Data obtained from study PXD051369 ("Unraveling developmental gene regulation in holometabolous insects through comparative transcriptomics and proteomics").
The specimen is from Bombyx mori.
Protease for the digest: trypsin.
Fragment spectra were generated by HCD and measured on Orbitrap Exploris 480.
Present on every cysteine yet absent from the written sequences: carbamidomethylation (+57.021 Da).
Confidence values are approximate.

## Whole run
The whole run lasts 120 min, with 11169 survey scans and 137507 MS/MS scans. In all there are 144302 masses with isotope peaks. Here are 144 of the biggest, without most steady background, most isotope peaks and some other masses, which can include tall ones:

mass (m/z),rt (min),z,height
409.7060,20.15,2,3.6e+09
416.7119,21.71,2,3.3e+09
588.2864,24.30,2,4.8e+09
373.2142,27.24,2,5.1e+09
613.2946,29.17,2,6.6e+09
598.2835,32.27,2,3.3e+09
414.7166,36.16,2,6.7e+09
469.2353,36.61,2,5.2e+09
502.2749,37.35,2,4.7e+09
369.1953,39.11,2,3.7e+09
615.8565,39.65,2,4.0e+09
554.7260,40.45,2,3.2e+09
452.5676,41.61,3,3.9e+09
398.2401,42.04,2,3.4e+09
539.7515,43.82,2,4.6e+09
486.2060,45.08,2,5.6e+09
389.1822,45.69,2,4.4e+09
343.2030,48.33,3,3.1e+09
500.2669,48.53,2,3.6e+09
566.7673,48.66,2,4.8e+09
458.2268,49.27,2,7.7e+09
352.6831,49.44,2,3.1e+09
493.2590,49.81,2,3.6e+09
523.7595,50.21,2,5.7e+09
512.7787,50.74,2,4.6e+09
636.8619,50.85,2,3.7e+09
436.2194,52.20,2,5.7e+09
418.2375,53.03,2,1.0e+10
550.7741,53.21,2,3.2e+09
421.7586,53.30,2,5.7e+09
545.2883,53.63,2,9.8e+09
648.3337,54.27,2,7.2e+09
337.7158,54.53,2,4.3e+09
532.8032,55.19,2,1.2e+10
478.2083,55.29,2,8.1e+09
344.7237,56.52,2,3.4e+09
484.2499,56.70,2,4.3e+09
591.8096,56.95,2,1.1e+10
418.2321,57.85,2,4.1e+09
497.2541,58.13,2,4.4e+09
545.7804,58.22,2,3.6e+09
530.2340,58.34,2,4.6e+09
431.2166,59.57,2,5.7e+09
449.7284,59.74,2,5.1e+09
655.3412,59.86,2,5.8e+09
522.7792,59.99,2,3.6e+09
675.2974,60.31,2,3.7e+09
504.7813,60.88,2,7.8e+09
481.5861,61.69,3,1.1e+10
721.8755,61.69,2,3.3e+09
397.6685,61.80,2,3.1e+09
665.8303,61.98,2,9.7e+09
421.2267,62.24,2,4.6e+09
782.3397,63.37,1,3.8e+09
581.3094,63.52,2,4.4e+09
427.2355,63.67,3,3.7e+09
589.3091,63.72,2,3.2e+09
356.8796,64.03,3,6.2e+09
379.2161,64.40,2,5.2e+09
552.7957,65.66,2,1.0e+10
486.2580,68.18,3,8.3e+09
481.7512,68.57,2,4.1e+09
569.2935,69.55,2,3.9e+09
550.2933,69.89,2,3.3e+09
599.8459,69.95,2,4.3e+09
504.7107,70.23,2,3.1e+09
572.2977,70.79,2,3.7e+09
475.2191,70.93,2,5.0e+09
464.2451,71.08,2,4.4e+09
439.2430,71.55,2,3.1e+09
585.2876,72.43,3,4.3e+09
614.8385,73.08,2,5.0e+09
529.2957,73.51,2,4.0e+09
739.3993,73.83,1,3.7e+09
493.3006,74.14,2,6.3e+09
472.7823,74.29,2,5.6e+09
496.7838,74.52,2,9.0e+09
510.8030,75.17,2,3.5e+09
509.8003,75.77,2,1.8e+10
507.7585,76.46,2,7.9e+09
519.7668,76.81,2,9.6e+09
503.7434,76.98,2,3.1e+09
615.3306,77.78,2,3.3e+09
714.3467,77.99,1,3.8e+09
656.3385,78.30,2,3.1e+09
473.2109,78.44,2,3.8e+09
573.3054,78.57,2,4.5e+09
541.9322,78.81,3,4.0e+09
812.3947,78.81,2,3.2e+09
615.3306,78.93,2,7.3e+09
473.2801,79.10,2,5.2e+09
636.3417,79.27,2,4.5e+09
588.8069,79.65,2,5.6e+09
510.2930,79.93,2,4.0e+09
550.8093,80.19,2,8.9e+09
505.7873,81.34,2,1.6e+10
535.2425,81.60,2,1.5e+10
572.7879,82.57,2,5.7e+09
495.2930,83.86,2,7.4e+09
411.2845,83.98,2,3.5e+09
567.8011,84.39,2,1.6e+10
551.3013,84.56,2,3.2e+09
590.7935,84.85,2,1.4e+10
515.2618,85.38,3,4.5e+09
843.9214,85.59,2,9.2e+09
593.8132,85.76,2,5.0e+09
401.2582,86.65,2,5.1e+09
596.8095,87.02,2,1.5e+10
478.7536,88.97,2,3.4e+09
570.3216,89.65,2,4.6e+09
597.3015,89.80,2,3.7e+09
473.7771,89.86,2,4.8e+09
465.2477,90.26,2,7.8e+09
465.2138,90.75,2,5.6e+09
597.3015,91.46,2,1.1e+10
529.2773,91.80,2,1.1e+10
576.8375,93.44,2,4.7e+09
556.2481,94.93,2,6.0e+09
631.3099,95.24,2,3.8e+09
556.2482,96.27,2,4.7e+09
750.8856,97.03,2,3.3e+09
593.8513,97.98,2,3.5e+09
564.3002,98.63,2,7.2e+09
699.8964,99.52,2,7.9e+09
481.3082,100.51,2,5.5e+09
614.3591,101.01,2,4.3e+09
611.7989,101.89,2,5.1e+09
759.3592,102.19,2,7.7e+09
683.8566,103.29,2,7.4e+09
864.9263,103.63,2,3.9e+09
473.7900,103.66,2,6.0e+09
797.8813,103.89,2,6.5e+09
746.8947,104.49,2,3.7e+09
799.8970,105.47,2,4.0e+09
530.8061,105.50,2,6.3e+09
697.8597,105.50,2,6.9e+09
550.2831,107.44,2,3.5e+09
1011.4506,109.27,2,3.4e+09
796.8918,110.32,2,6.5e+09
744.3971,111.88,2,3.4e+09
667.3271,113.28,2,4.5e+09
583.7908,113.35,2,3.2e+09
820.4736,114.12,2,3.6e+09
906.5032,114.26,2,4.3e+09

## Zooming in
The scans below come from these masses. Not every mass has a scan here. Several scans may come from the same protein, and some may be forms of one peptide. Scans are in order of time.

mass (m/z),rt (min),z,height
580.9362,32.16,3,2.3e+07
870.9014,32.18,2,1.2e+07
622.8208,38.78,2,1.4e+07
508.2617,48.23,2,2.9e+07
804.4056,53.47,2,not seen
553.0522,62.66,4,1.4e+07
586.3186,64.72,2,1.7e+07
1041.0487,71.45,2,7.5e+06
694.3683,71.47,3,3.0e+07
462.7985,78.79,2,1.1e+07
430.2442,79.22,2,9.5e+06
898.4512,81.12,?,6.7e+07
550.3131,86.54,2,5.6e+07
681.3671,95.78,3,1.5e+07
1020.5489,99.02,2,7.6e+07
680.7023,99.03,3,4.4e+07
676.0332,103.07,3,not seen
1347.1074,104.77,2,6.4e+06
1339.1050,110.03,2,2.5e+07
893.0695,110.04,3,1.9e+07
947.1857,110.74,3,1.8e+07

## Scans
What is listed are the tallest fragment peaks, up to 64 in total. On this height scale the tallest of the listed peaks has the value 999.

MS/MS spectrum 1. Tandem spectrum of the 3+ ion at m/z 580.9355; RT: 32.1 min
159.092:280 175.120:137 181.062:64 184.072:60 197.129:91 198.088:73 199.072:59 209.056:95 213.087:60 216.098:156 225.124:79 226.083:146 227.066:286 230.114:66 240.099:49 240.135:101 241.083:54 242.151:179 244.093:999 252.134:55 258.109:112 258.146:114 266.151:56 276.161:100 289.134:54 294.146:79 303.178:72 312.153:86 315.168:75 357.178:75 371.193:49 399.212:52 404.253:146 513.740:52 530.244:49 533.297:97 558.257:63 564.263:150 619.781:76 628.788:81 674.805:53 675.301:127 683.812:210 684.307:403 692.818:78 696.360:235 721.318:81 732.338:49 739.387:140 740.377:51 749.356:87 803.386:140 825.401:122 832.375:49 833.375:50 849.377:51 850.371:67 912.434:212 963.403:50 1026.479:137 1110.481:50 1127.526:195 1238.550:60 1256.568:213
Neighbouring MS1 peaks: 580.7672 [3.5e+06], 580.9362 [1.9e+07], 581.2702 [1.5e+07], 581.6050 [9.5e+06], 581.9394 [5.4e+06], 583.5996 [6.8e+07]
Interpretation: DQIQETNSEYEKEK
Est. probability: 99%
Source protein: Heat shock protein 60 (101741707, A0A8R2AFV9)
Fragment matches: a2 at 216.098 | b2-H2O at 226.083 | b2-NH3 at 227.066 | internal-QE-CO at 230.114 | internal-QE-H2O at 240.099 | internal-QI at 242.151 | b2 at 244.093 | internal-QE at 258.109 | y2-H2O at 258.146 | b3 at 357.178 | internal-IQE at 371.193 | y3 at 404.253 | y8++ at 513.740 | y4 at 533.297 | y9++ at 564.263 | y10-H2O++ at 619.781 | y10++ at 628.788 | y11-H2O++ at 683.812 | y11-NH3++ at 684.307 | y11++ at 692.818 | y5 at 696.360 | y12++ at 749.356 | y6 at 825.401 | y7 at 912.434 | y8 at 1026.479 | y9 at 1127.526 | y10-H2O at 1238.550 | y10 at 1256.568

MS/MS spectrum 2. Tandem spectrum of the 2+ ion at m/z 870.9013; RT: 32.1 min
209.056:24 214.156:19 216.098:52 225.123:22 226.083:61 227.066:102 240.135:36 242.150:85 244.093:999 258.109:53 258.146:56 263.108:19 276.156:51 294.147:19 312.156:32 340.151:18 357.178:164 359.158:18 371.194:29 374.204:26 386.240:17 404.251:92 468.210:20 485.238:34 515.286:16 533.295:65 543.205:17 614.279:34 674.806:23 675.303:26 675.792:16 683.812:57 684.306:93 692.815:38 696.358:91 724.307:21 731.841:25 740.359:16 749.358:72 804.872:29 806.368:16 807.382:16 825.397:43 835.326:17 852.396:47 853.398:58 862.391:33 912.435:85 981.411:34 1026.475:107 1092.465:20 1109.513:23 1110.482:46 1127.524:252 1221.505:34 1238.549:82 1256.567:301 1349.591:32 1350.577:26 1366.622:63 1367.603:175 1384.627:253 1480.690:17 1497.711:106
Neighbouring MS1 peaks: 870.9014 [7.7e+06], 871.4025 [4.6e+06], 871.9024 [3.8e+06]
Same neutral mass as scan 1, in a different charge state and at about the same time. Recurring here: that scan's y5, y6, y7, y8, y9, y10, y11++ and y12++.
Interpretation: DQIQETNSEYEKEK
Est. probability: 99%
Source protein: Heat shock protein 60 (101741707, A0A8R2AFV9)
Fragment matches: internal-QI-CO at 214.156 | a2 at 216.098 | b2-H2O at 226.083 | b2-NH3 at 227.066 | internal-QI at 242.150 | b2 at 244.093 | internal-QE at 258.109 | y2-H2O at 258.146 | y2 at 276.156 | b3-NH3 at 340.151 | b3 at 357.178 | internal-QET at 359.158 | internal-IQE at 371.194 | y3-H2O at 386.240 | y3 at 404.251 | b4-NH3 at 468.210 | b4 at 485.238 | y4-H2O at 515.286 | y4 at 533.295 | b5 at 614.279 | y11-H2O++ at 683.812 | y11-NH3++ at 684.306 | y11++ at 692.815 | y5 at 696.358 | y12-H2O++ at 740.359 | y12++ at 749.358 | y13-NH3++ at 804.872 | y6 at 825.397 | prec-NH3++ at 862.391 | y7 at 912.435 | y8 at 1026.475 | y9-H2O at 1109.513 | y9 at 1127.524 | y10-H2O at 1238.549 | y10 at 1256.567 | y11-H2O at 1366.622 | y11-NH3 at 1367.603 | y11 at 1384.627 | y12-NH3 at 1480.690 | y12 at 1497.711

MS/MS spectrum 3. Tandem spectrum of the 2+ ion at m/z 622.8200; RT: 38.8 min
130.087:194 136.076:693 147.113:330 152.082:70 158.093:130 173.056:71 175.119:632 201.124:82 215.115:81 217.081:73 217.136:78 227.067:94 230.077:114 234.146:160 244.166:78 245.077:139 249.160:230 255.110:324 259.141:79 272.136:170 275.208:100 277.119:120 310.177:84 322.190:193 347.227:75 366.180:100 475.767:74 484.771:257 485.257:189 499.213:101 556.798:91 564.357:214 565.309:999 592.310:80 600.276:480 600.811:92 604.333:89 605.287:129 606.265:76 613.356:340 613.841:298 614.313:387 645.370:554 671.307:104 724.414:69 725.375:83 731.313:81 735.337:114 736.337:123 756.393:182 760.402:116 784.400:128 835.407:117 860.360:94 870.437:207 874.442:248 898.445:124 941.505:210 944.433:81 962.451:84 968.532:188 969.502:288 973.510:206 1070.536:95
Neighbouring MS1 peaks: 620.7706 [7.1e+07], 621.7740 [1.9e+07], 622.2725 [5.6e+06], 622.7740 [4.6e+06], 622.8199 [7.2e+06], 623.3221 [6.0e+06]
Interpretation: DRVNDALNATR
Est. probability: 99%
Source protein: Heat shock protein 60 (101741707, A0A8R2AFV9)
Fragment matches: y1-NH3 at 158.093 | y1 at 175.119 | internal-ND at 230.077 | b2-NH3 at 255.110 | y2-NH3 at 259.141 | b2 at 272.136 | y10-NH3++ at 556.798 | y10++ at 565.309 | b5 at 600.276 | prec-NH3++ at 614.313 | y6 at 645.370 | b6 at 671.307 | y7 at 760.402 | b7 at 784.400 | y8 at 874.442 | b8 at 898.445 | y9 at 973.510 | b10 at 1070.536

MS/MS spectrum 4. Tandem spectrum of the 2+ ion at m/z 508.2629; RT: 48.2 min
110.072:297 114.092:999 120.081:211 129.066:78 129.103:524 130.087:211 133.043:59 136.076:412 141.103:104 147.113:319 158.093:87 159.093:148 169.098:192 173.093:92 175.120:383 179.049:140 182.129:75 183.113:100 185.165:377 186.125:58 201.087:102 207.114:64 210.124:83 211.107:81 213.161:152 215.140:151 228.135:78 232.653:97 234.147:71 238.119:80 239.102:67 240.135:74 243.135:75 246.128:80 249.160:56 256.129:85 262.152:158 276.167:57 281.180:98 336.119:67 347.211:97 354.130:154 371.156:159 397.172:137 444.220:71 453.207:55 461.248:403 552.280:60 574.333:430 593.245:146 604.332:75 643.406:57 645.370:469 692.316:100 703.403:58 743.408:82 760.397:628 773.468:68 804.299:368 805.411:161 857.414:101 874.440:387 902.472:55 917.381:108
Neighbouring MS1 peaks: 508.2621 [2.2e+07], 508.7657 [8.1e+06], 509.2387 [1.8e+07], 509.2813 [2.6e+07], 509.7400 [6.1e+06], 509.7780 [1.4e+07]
Compared with scan 3, this peptide measures about 229.11 Da lighter. The peaks in common include that scan's y1, y6, y7 and y8. Shifted by that mass: scan 3's b5 to 371.156 (b3 here).
Interpretation: (ac)-VNDALNATR
Est. probability: 80%
Source protein: Heat shock protein 60 (101741707, A0A8R2AFV9), if the peptide is right
Fragment matches: a1 at 114.092 | y1-NH3 at 158.093 | internal-AT at 173.093 | y1 at 175.120 | a2 at 228.135 | b2-H2O at 238.119 | b2-NH3 at 239.102 | b2 at 256.129 | y2 at 276.167 | b3-NH3 at 354.130 | b3 at 371.156 | y4-NH3 at 444.220 | y4 at 461.248 | y5 at 574.333 | y6 at 645.370 | y7 at 760.397 | y8-NH3 at 857.414 | y8 at 874.440

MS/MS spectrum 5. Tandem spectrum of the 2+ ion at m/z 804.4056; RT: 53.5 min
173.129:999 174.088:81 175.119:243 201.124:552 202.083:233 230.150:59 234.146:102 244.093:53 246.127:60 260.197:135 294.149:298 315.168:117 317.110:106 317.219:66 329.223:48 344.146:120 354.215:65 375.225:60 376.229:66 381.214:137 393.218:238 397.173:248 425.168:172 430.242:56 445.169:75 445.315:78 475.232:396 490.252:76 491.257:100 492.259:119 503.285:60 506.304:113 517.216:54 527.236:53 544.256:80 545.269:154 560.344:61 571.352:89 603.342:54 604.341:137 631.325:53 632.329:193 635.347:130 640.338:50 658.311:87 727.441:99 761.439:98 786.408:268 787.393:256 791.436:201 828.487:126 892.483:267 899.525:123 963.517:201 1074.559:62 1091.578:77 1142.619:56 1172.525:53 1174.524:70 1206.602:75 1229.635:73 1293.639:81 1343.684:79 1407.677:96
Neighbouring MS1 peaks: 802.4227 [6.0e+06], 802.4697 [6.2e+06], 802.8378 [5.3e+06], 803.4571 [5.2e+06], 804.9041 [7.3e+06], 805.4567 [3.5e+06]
Interpretation: TVNSDQATGVEIVM(ox)K
Est. probability: 99%
Source protein: Heat shock protein 60 (101741707, A0A8R2AFV9)
Fragment matches: a2 at 173.129 | internal-NS-CO at 174.088 | b2 at 201.124 | internal-NS at 202.083 | y2-CH4SO at 230.150 | internal-DQ at 244.093 | y2 at 294.149 | b3 at 315.168 | internal-NSD at 317.110 | y3 at 393.218 | internal-NSDQ at 445.169 | y4 at 506.304 | y5 at 635.347 | y7-CH4SO at 727.441 | y7 at 791.436 | y8-CH4SO at 828.487 | y8 at 892.483 | y9-CH4SO at 899.525 | y9 at 963.517 | y10-NH3 at 1074.559 | y10 at 1091.578 | y11 at 1206.602 | y12-CH4SO at 1229.635 | y12 at 1293.639 | y13-CH4SO at 1343.684 | y13 at 1407.677

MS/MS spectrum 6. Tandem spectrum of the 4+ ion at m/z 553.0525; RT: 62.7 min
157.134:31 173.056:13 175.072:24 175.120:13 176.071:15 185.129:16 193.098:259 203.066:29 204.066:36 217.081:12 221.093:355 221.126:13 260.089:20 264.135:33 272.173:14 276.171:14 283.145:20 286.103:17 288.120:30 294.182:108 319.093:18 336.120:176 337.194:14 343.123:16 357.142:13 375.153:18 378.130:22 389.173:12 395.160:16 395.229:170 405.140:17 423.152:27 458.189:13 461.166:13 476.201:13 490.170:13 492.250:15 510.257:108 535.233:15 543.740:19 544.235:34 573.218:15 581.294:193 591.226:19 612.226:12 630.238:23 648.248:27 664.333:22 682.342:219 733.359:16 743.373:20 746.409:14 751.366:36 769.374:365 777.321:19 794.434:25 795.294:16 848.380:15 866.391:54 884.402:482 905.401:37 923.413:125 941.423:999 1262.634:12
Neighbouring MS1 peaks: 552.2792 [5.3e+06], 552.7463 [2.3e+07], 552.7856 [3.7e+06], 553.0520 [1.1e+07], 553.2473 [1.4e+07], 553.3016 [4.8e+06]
Interpretation: LASGVAVLHVGGSSEVEVNEKK
Est. probability: 60%
Source protein: Heat shock protein 60 (101741707, A0A8R2AFV9), if the peptide is right
Fragment matches: a2 at 157.134 | b2 at 185.129 | y6 at 746.409 | y12 at 1262.634

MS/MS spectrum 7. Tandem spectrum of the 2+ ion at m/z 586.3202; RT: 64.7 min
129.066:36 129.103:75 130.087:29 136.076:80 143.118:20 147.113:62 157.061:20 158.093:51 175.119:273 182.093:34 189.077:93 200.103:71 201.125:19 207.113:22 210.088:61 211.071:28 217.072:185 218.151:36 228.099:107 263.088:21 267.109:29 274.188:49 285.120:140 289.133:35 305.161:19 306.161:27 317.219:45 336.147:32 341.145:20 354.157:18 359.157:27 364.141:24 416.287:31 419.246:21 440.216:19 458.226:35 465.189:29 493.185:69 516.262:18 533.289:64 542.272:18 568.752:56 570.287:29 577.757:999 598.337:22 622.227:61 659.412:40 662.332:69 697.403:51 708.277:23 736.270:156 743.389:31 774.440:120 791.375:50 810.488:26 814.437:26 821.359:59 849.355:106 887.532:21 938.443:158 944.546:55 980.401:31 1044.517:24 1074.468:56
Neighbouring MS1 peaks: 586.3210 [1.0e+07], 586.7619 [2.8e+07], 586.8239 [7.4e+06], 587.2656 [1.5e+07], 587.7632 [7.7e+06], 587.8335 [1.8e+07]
Interpretation: (ac)-NAGIDGSVVVAK
Est. probability: 85%
Source protein: Heat shock protein 60 (101741707, A0A8R2AFV9)
Fragment matches: a1 at 129.066 | y1-H2O at 129.103 | y1-NH3 at 130.087 | y1 at 147.113 | b1 at 157.061 | a2 at 200.103 | y2-NH3 at 201.125 | b2-H2O at 210.088 | b2-NH3 at 211.071 | y2 at 218.151 | b2 at 228.099 | b3-H2O at 267.109 | b3 at 285.120 | y3 at 317.219 | internal-DGSV at 359.157 | y4 at 416.287 | y7 at 659.412 | y8 at 774.440 | y9 at 887.532 | y10 at 944.546

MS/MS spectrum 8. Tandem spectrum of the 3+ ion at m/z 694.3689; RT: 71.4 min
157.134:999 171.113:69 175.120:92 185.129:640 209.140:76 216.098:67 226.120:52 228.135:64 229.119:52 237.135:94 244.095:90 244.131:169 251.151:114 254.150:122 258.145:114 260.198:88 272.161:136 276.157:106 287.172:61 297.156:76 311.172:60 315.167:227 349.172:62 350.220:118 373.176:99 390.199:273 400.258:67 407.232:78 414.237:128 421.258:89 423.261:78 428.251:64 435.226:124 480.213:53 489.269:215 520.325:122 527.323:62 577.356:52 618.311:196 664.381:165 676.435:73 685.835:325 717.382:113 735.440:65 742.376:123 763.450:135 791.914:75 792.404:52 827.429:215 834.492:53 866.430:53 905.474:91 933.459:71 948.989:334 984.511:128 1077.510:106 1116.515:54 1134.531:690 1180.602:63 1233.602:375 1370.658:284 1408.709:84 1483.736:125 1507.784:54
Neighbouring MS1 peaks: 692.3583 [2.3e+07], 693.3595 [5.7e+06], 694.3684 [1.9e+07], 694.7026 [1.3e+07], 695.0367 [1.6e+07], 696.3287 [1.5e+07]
Interpretation: LASGVAVLHVGGSSEVEVNEK
Est. probability: 99%
Source protein: Heat shock protein 60 (101741707, A0A8R2AFV9)
Fragment matches: a2 at 157.134 | internal-VA at 171.113 | b2 at 185.129 | internal-HV-CO at 209.140 | internal-ASG at 216.098 | internal-SGV-H2O at 226.120 | internal-GVA at 228.135 | internal-EV at 229.119 | internal-HV at 237.135 | internal-NE at 244.095 | internal-SGV at 244.131 | internal-LH at 251.151 | b3-H2O at 254.150 | y2-H2O at 258.145 | b3 at 272.161 | y2 at 276.157 | b4-H2O at 311.172 | internal-ASGV at 315.167 | internal-VLH at 350.220 | y3-NH3 at 373.176 | y3 at 390.199 | a5 at 400.258 | internal-AVLH at 421.258 | b5 at 428.251 | y4 at 489.269 | y5 at 618.311 | y13++ at 685.835 | y6 at 717.382 | y14++ at 742.376 | y15++ at 791.914 | y16++ at 827.429 | y18++ at 905.474 | y8 at 933.459 | y19++ at 948.989 | y20++ at 984.511 | y10 at 1077.510 | y11-H2O at 1116.515 | y11 at 1134.531 | y12 at 1233.602 | y13 at 1370.658 | y14 at 1483.736

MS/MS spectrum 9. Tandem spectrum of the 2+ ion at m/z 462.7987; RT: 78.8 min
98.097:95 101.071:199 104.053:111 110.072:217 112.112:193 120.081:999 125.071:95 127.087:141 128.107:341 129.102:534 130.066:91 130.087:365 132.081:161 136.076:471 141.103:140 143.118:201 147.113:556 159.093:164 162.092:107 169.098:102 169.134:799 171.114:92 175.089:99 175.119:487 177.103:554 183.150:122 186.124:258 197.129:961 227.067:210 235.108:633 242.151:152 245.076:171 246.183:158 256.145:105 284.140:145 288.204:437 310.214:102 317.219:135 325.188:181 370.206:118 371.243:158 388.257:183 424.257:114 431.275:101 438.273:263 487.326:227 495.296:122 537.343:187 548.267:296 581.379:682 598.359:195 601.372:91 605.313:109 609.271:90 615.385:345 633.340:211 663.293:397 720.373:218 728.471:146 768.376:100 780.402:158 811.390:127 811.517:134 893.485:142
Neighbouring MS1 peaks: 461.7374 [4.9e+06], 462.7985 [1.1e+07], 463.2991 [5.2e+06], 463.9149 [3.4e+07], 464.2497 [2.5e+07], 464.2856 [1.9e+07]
Interpretation: (+26)-IGLQVAAVK
Est. probability: 80%
Source protein: Heat shock protein 60 (101741707, A0A8R2AFV9), if the peptide is right
Fragment matches: imm(Q) at 101.071 | a1 at 112.112 | y1-H2O at 129.102 | y1-NH3 at 130.087 | y1 at 147.113 | a2 at 169.134 | b2 at 197.129 | internal-VAA at 242.151 | y2 at 246.183 | b3 at 310.214 | y3 at 317.219 | y4 at 388.257 | b4 at 438.273 | y5 at 487.326 | b5 at 537.343 | y6-NH3 at 598.359 | y6 at 615.385 | y7 at 728.471

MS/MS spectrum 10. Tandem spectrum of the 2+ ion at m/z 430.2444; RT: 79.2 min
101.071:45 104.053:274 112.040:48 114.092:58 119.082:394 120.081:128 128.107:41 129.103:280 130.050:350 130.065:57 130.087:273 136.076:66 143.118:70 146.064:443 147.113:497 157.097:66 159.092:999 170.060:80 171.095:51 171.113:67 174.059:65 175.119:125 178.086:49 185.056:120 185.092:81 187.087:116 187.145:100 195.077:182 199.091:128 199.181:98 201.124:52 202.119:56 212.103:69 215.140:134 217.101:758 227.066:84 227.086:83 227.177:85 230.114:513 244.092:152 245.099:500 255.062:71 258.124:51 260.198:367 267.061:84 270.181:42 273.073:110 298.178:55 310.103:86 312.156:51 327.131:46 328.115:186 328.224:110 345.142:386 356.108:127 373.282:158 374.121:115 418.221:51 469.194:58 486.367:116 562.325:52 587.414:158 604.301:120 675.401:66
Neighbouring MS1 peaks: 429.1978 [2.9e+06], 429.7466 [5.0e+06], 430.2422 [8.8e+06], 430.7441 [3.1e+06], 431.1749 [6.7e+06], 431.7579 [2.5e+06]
Interpretation: (ac)-DDTLLLK
Est. probability: 70%
Source protein: Heat shock protein 60 (101741707, A0A8R2AFV9), if the peptide is right
Fragment matches: y1-H2O at 129.103 | a1 at 130.050 | y1-NH3 at 130.087 | y1 at 147.113 | b2-H2O at 255.062 | y2 at 260.198 | b2 at 273.073 | internal-TLL at 328.224 | b3-H2O at 356.108 | y3 at 373.282 | b3 at 374.121 | b4-H2O at 469.194 | y4 at 486.367 | y5 at 587.414

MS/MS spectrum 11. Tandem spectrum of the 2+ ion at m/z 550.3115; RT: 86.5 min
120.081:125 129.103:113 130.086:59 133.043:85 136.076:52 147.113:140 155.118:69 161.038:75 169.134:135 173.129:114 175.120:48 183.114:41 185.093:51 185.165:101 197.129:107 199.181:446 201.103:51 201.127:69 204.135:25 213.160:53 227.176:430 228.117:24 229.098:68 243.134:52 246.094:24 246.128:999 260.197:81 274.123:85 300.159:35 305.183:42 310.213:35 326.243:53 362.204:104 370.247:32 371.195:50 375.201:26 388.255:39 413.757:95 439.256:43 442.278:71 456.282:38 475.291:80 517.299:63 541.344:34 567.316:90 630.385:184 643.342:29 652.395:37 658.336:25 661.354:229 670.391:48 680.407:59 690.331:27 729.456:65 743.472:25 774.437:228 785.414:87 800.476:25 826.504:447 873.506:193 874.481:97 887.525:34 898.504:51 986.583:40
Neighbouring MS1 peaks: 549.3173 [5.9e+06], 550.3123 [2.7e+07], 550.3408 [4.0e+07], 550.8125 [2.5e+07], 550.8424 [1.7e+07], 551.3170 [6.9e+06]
Interpretation: CIPVLEQLK
Est. probability: 99%
Source protein: Heat shock protein 60 (101741707, A0A8R2AFV9)
Fragment matches: y1-H2O at 129.103 | y1-NH3 at 130.086 | a1 at 133.043 | y1 at 147.113 | a2 at 246.128 | y2 at 260.197 | b2 at 274.123 | internal-IPV at 310.213 | y3-H2O at 370.247 | internal-LEQ at 371.195 | y3 at 388.255 | y7++ at 413.757 | internal-PVLE at 439.256 | y4 at 517.299 | internal-PVLEQ at 567.316 | y5 at 630.385 | y6 at 729.456 | y7 at 826.504

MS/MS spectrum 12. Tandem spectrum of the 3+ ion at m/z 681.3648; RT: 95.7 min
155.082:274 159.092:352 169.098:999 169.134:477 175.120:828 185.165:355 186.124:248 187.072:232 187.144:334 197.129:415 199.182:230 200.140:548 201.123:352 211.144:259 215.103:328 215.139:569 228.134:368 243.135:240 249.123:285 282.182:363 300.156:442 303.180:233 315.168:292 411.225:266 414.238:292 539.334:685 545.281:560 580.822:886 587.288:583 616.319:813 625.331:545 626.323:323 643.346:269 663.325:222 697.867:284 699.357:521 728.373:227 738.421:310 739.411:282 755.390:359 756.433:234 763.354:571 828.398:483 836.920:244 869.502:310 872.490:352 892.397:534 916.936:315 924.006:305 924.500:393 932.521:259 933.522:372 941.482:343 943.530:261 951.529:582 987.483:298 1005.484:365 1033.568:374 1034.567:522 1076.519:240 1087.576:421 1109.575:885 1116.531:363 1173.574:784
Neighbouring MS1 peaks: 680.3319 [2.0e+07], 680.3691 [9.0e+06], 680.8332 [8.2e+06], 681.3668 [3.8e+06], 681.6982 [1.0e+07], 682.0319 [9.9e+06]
Interpretation: ISNVQTIIPALEM(ox)ANQQR
Est. probability: 99%
Source protein: Heat shock protein 60 (101741707, A0A8R2AFV9)
Fragment matches: y1 at 175.120 | b2 at 201.123 | internal-IPA at 282.182 | y2 at 303.180 | b3 at 315.168 | internal-PALE at 411.225 | b4 at 414.238 | y4 at 545.281 | y10++ at 587.288 | y5 at 616.319 | b6-H2O at 625.331 | b6-NH3 at 626.323 | b6 at 643.346 | y6-CH4SO at 699.357 | b7-H2O at 738.421 | b7 at 756.433 | y6 at 763.354 | y7-CH4SO at 828.398 | y7 at 892.397 | y8-CH4SO at 941.482 | y8-H2O at 987.483 | y8 at 1005.484 | y9 at 1076.519 | y10-CH4SO at 1109.575 | y10 at 1173.574

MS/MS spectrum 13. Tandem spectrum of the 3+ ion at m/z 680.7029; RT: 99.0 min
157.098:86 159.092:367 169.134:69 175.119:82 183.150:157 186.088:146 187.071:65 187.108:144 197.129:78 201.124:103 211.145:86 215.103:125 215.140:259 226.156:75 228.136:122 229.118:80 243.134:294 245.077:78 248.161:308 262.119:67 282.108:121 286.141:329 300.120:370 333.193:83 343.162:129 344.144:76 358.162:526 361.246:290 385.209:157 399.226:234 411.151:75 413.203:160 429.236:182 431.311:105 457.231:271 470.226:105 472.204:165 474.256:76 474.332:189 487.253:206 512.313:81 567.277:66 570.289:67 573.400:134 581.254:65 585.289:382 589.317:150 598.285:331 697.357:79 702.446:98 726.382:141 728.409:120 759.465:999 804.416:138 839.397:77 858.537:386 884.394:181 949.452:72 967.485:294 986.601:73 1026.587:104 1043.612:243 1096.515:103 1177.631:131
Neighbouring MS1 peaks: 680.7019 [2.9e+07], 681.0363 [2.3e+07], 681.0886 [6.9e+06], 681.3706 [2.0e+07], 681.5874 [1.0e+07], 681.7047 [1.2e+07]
Interpretation: IEDVQPSDLGQVGEVIITK
Est. probability: 99%
Source protein: Heat shock protein 60 (101741707, A0A8R2AFV9)
Fragment matches: internal-VG at 157.098 | internal-GQ at 186.088 | internal-GE at 187.071 | internal-DV-CO at 187.108 | internal-DL-CO at 201.124 | internal-DV at 215.103 | a2 at 215.140 | internal-VQ at 228.136 | internal-DL at 229.118 | b2 at 243.134 | internal-ED at 245.077 | y2 at 248.161 | internal-PSD-H2O at 282.108 | internal-DLG at 286.141 | internal-PSD at 300.120 | internal-DVQ at 343.162 | internal-EDV at 344.144 | b3 at 358.162 | y3 at 361.246 | internal-VGEV at 385.209 | internal-GEVI at 399.226 | internal-PSDL at 413.203 | a4 at 429.236 | b4 at 457.231 | internal-PSDLG at 470.226 | internal-EDVQ at 472.204 | y4 at 474.332 | b5-H2O at 567.277 | y5 at 573.400 | b5 at 585.289 | internal-PSDLGQ at 598.285 | y6 at 702.446 | y14++ at 728.409 | y7 at 759.465 | y8 at 858.537 | b8 at 884.394 | y9 at 986.601 | y10-NH3 at 1026.587 | y10 at 1043.612

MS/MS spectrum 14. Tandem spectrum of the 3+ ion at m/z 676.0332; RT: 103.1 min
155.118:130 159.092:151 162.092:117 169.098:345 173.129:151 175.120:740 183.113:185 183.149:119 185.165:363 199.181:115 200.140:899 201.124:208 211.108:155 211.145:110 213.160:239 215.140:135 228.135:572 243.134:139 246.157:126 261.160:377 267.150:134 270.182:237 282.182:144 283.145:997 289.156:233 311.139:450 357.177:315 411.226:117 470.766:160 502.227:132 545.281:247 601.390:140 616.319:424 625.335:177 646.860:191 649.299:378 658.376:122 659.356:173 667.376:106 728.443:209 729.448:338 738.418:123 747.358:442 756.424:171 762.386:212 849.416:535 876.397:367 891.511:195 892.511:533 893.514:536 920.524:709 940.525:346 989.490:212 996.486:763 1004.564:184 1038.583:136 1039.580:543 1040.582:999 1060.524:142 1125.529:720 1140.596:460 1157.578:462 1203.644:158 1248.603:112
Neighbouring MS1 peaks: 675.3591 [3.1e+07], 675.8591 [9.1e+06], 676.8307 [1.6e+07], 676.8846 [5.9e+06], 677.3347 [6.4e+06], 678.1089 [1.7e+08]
Relative to scan 12, the neutral mass is about 15.99 Da lighter. Shared peaks include scan 12's b2, b7, y1, y4 and y5. Moved by the same mass: scan 12's y6 to 747.358, y7 to 876.397, y8 to 989.490, y9 to 1060.524, y10 to 1157.578.
Interpretation: ISNVQTIIPALEMANQQR
Est. probability: 98%
Source protein: Heat shock protein 60 (101741707, A0A8R2AFV9)
Fragment matches: a2 at 173.129 | y1 at 175.120 | b2-H2O at 183.113 | b2 at 201.124 | internal-IPA at 282.182 | internal-PALE at 411.226 | y4 at 545.281 | y5 at 616.319 | b6-H2O at 625.335 | b7-H2O at 738.418 | y6 at 747.358 | b7 at 756.424 | y7 at 876.397 | y8 at 989.490 | y9 at 1060.524 | y10 at 1157.578

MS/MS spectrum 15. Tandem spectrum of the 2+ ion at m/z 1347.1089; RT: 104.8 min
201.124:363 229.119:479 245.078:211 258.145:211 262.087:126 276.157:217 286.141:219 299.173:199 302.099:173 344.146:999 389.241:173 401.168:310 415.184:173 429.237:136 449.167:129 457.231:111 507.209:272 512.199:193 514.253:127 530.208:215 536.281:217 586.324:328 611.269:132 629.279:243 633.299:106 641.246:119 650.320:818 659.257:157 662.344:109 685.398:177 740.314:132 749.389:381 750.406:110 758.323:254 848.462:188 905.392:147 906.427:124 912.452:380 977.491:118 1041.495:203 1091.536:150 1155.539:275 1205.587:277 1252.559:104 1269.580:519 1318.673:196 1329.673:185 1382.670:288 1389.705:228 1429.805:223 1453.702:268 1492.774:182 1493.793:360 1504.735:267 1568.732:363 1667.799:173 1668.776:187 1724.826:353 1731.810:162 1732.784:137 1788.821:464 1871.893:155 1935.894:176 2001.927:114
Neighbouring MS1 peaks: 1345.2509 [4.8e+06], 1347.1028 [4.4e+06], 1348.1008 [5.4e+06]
Interpretation: VEDLGDEFGYDALNNEYVNM(ox)IEK
Est. probability: 90%
Source protein: Heat shock protein 60 (101741707, A0A8R2AFV9)
Fragment matches: a2 at 201.124 | b2 at 229.119 | internal-ED at 245.078 | y2-H2O at 258.145 | internal-NM(ox) at 262.087 | y2 at 276.157 | internal-DLG at 286.141 | internal-ALN at 299.173 | internal-GDE at 302.099 | b3 at 344.146 | y3 at 389.241 | internal-DLGD at 401.168 | internal-EDLG at 415.184 | a4 at 429.237 | internal-GDEF at 449.167 | b4 at 457.231 | b5 at 514.253 | y4 at 536.281 | y5-CH4SO at 586.324 | b6-H2O at 611.269 | b6 at 629.279 | y5-NH3 at 633.299 | y5 at 650.320 | b7-H2O at 740.314 | y6 at 749.389 | b7 at 758.323 | b8 at 905.392 | y7 at 912.452 | y8-CH4SO at 977.491 | y8 at 1041.495 | y9-CH4SO at 1091.536 | y9 at 1155.539 | y10-CH4SO at 1205.587 | y10-NH3 at 1252.559 | y10 at 1269.580 | y11-CH4SO at 1318.673 | y11 at 1382.670 | y12-CH4SO at 1389.705 | y12 at 1453.702 | y13-CH4SO at 1504.735 | y13 at 1568.732 | y14-CH4SO at 1667.799 | y15-CH4SO at 1724.826 | y14 at 1731.810 | y15 at 1788.821 | y16-CH4SO at 1871.893 | y16 at 1935.894

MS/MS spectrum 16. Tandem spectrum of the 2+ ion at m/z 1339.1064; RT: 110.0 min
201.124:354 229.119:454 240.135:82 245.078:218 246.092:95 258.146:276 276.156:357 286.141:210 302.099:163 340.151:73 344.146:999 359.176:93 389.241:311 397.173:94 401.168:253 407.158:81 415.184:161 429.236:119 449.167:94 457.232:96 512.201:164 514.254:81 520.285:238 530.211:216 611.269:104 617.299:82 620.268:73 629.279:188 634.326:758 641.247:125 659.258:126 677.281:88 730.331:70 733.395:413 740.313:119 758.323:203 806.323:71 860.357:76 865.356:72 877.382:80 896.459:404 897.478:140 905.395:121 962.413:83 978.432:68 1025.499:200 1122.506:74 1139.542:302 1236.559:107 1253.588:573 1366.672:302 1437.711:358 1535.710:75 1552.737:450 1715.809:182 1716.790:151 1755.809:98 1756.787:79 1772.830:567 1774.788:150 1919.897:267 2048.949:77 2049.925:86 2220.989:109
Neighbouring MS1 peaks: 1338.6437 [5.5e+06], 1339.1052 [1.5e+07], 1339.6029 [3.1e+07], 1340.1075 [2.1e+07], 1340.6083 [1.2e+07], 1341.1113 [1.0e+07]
Compared with scan 15, this peptide measures about 16.01 Da lighter. Shared peaks include scan 15's b3, b4, b5, b6, b7, b8, y2 and y3. Moved by the same mass: scan 15's y4 to 520.285, y5 to 634.326, y6 to 733.395, y7 to 896.459, y8 to 1025.499.
Interpretation: VEDLGDEFGYDALNNEYVNMIEK
Est. probability: 99%
Source protein: Heat shock protein 60 (101741707, A0A8R2AFV9)
Fragment matches: a2 at 201.124 | b2 at 229.119 | internal-ED at 245.078 | internal-NM at 246.092 | y2-H2O at 258.146 | y2 at 276.156 | internal-DLG at 286.141 | internal-GDE at 302.099 | b3 at 344.146 | internal-NMI at 359.176 | y3 at 389.241 | internal-DLGD at 401.168 | internal-NEY at 407.158 | internal-EDLG at 415.184 | a4 at 429.236 | internal-GDEF at 449.167 | b4 at 457.232 | b5 at 514.254 | y4 at 520.285 | b6-H2O at 611.269 | y5-NH3 at 617.299 | b6 at 629.279 | y5 at 634.326 | a7 at 730.331 | y6 at 733.395 | b7-H2O at 740.313 | b7 at 758.323 | y7 at 896.459 | b8 at 905.395 | b9 at 962.413 | y8 at 1025.499 | y9 at 1139.542 | y10-NH3 at 1236.559 | y10 at 1253.588 | y11 at 1366.672 | y12 at 1437.711 | y13-NH3 at 1535.710 | y13 at 1552.737 | y14 at 1715.809 | y15-NH3 at 1755.809 | y15 at 1772.830 | y16 at 1919.897 | y17 at 2048.949 | y19 at 2220.989

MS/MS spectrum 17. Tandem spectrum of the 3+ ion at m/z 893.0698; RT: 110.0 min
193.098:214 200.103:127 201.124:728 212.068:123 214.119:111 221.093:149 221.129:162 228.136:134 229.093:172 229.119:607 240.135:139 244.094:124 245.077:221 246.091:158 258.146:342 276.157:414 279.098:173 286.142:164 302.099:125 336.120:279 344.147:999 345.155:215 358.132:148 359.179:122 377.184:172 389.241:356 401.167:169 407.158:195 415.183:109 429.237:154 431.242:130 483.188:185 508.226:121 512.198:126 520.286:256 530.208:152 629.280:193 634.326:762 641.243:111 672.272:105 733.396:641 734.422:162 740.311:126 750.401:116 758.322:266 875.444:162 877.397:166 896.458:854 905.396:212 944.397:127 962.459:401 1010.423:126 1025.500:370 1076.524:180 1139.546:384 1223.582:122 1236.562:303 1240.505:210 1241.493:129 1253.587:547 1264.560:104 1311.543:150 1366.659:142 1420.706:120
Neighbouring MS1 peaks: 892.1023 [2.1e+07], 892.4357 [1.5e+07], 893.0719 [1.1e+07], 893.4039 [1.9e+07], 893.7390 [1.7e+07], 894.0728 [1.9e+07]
The same neutral mass as scan 16, in a different charge state and at about the same time. Shared peaks include scan 16's y3, y4, y5, y6, y7, y8, y9 and y10.
Interpretation: VEDLGDEFGYDALNNEYVNMIEK
Est. probability: 99%
Source protein: Heat shock protein 60 (101741707, A0A8R2AFV9)
Fragment matches: internal-GY-CO at 193.098 | a2 at 201.124 | internal-VN at 214.119 | internal-GY at 221.093 | internal-LN at 228.136 | internal-NN at 229.093 | b2 at 229.119 | internal-NE at 244.094 | internal-ED at 245.077 | internal-NM at 246.091 | y2-H2O at 258.146 | y2 at 276.157 | internal-YD at 279.098 | internal-DLG at 286.142 | internal-GDE at 302.099 | internal-GYD at 336.120 | b3 at 344.147 | internal-NMI at 359.179 | internal-YVN at 377.184 | y3 at 389.241 | internal-DLGD at 401.167 | internal-NEY at 407.158 | internal-EDLG at 415.183 | internal-FGYD at 483.188 | internal-YVNM at 508.226 | y4 at 520.286 | b6 at 629.280 | y5 at 634.326 | y6 at 733.396 | b7-H2O at 740.311 | b7 at 758.322 | a8 at 877.397 | y7 at 896.458 | b8 at 905.396 | b9-H2O at 944.397 | y8 at 1025.500 | y9 at 1139.546 | y10-NH3 at 1236.562 | b11 at 1240.505 | y10 at 1253.587 | b12 at 1311.543

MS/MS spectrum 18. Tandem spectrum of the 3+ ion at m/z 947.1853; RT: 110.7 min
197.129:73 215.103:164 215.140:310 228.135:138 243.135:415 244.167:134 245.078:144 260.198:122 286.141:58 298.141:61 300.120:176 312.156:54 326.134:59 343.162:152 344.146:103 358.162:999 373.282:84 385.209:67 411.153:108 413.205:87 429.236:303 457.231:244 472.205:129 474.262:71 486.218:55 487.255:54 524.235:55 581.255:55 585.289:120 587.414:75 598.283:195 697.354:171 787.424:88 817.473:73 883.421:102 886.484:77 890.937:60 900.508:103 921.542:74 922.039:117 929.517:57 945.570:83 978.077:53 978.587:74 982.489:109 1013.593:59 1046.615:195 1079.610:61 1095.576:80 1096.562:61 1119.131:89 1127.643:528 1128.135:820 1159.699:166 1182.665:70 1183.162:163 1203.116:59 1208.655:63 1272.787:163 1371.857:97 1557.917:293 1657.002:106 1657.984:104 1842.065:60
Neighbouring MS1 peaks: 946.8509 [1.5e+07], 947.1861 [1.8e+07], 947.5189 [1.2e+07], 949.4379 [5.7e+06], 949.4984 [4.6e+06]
Interpretation: IEDVQPSDLGQVGEVIITKDDTLLLK picked at isotope +1
Est. probability: 99%
Source protein: Heat shock protein 60 (101741707, A0A8R2AFV9)
Fragment matches: internal-DV at 215.103 | a2 at 215.140 | internal-VQ at 228.135 | b2 at 243.135 | internal-ED at 245.078 | y2 at 260.198 | internal-DLG at 286.141 | internal-PSD at 300.120 | internal-EDV-H2O at 326.134 | internal-DVQ at 343.162 | internal-EDV at 344.146 | b3 at 358.162 | y3 at 373.282 | internal-VGEV at 385.209 | internal-PSDL at 413.205 | a4 at 429.236 | b4 at 457.231 | internal-EDVQ at 472.205 | b5 at 585.289 | y5 at 587.414 | internal-PSDLGQ at 598.283 | y7 at 817.473 | y17++ at 921.542 | y17++ 13C at 922.039 | y8 at 945.570 | y18++ at 978.077 | y18++ 13C at 978.587 | y9 at 1046.615 | y21-NH3++ at 1119.131 | y21++ at 1127.643 | y21++ 13C at 1128.135 | y10 at 1159.699 | y22-H2O++ at 1182.665 | y22-NH3++ at 1183.162 | y11 at 1272.787 | y12 at 1371.857 | y14 at 1557.917 | y15 at 1657.002 | y17 at 1842.065

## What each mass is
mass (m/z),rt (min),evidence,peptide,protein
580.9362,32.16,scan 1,DQIQETNSEYEKEK,Heat shock protein 60 (A0A8R2AFV9)
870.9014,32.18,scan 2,DQIQETNSEYEKEK,Heat shock protein 60 (A0A8R2AFV9)
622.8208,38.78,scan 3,DRVNDALNATR,Heat shock protein 60 (A0A8R2AFV9)
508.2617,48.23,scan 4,(ac)-VNDALNATR (uncertain),"Heat shock protein 60 (A0A8R2AFV9), if the peptide is right"
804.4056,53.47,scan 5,TVNSDQATGVEIVM(ox)K,Heat shock protein 60 (A0A8R2AFV9)
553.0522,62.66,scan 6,LASGVAVLHVGGSSEVEVNEKK (uncertain),"Heat shock protein 60 (A0A8R2AFV9), if the peptide is right"
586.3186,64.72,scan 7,(ac)-NAGIDGSVVVAK,Heat shock protein 60 (A0A8R2AFV9)
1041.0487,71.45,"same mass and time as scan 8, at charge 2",LASGVAVLHVGGSSEVEVNEK,Heat shock protein 60 (A0A8R2AFV9)
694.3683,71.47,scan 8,LASGVAVLHVGGSSEVEVNEK,Heat shock protein 60 (A0A8R2AFV9)
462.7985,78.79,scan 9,(+26)-IGLQVAAVK (uncertain),"Heat shock protein 60 (A0A8R2AFV9), if the peptide is right"
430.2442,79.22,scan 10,(ac)-DDTLLLK (uncertain),"Heat shock protein 60 (A0A8R2AFV9), if the peptide is right"
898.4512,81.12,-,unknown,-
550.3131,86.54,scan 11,CIPVLEQLK,Heat shock protein 60 (A0A8R2AFV9)
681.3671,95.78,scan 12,ISNVQTIIPALEM(ox)ANQQR,Heat shock protein 60 (A0A8R2AFV9)
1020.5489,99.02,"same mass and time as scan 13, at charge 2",IEDVQPSDLGQVGEVIITK,Heat shock protein 60 (A0A8R2AFV9)
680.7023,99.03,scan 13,IEDVQPSDLGQVGEVIITK,Heat shock protein 60 (A0A8R2AFV9)
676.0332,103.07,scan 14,ISNVQTIIPALEMANQQR,Heat shock protein 60 (A0A8R2AFV9)
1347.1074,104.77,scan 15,VEDLGDEFGYDALNNEYVNM(ox)IEK,Heat shock protein 60 (A0A8R2AFV9)
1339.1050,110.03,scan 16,VEDLGDEFGYDALNNEYVNMIEK,Heat shock protein 60 (A0A8R2AFV9)
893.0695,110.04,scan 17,VEDLGDEFGYDALNNEYVNMIEK,Heat shock protein 60 (A0A8R2AFV9)
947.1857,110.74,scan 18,IEDVQPSDLGQVGEVIITKDDTLLLK picked at isotope +1,Heat shock protein 60 (A0A8R2AFV9)

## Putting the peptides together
- Scans 1, 2, 3, 5, 7, 8, 11, 12, 13, 14, 15, 16, 17 and 18: 10 peptides of Heat shock protein 60 (101741707, A0A8R2AFV9). These scans cover residues 249-266, 332-357, 374-387, 395-415, 417-427, 445-468 and 480-514 of its 572 residues. Scans 4, 6, 9 and 10 may belong here too.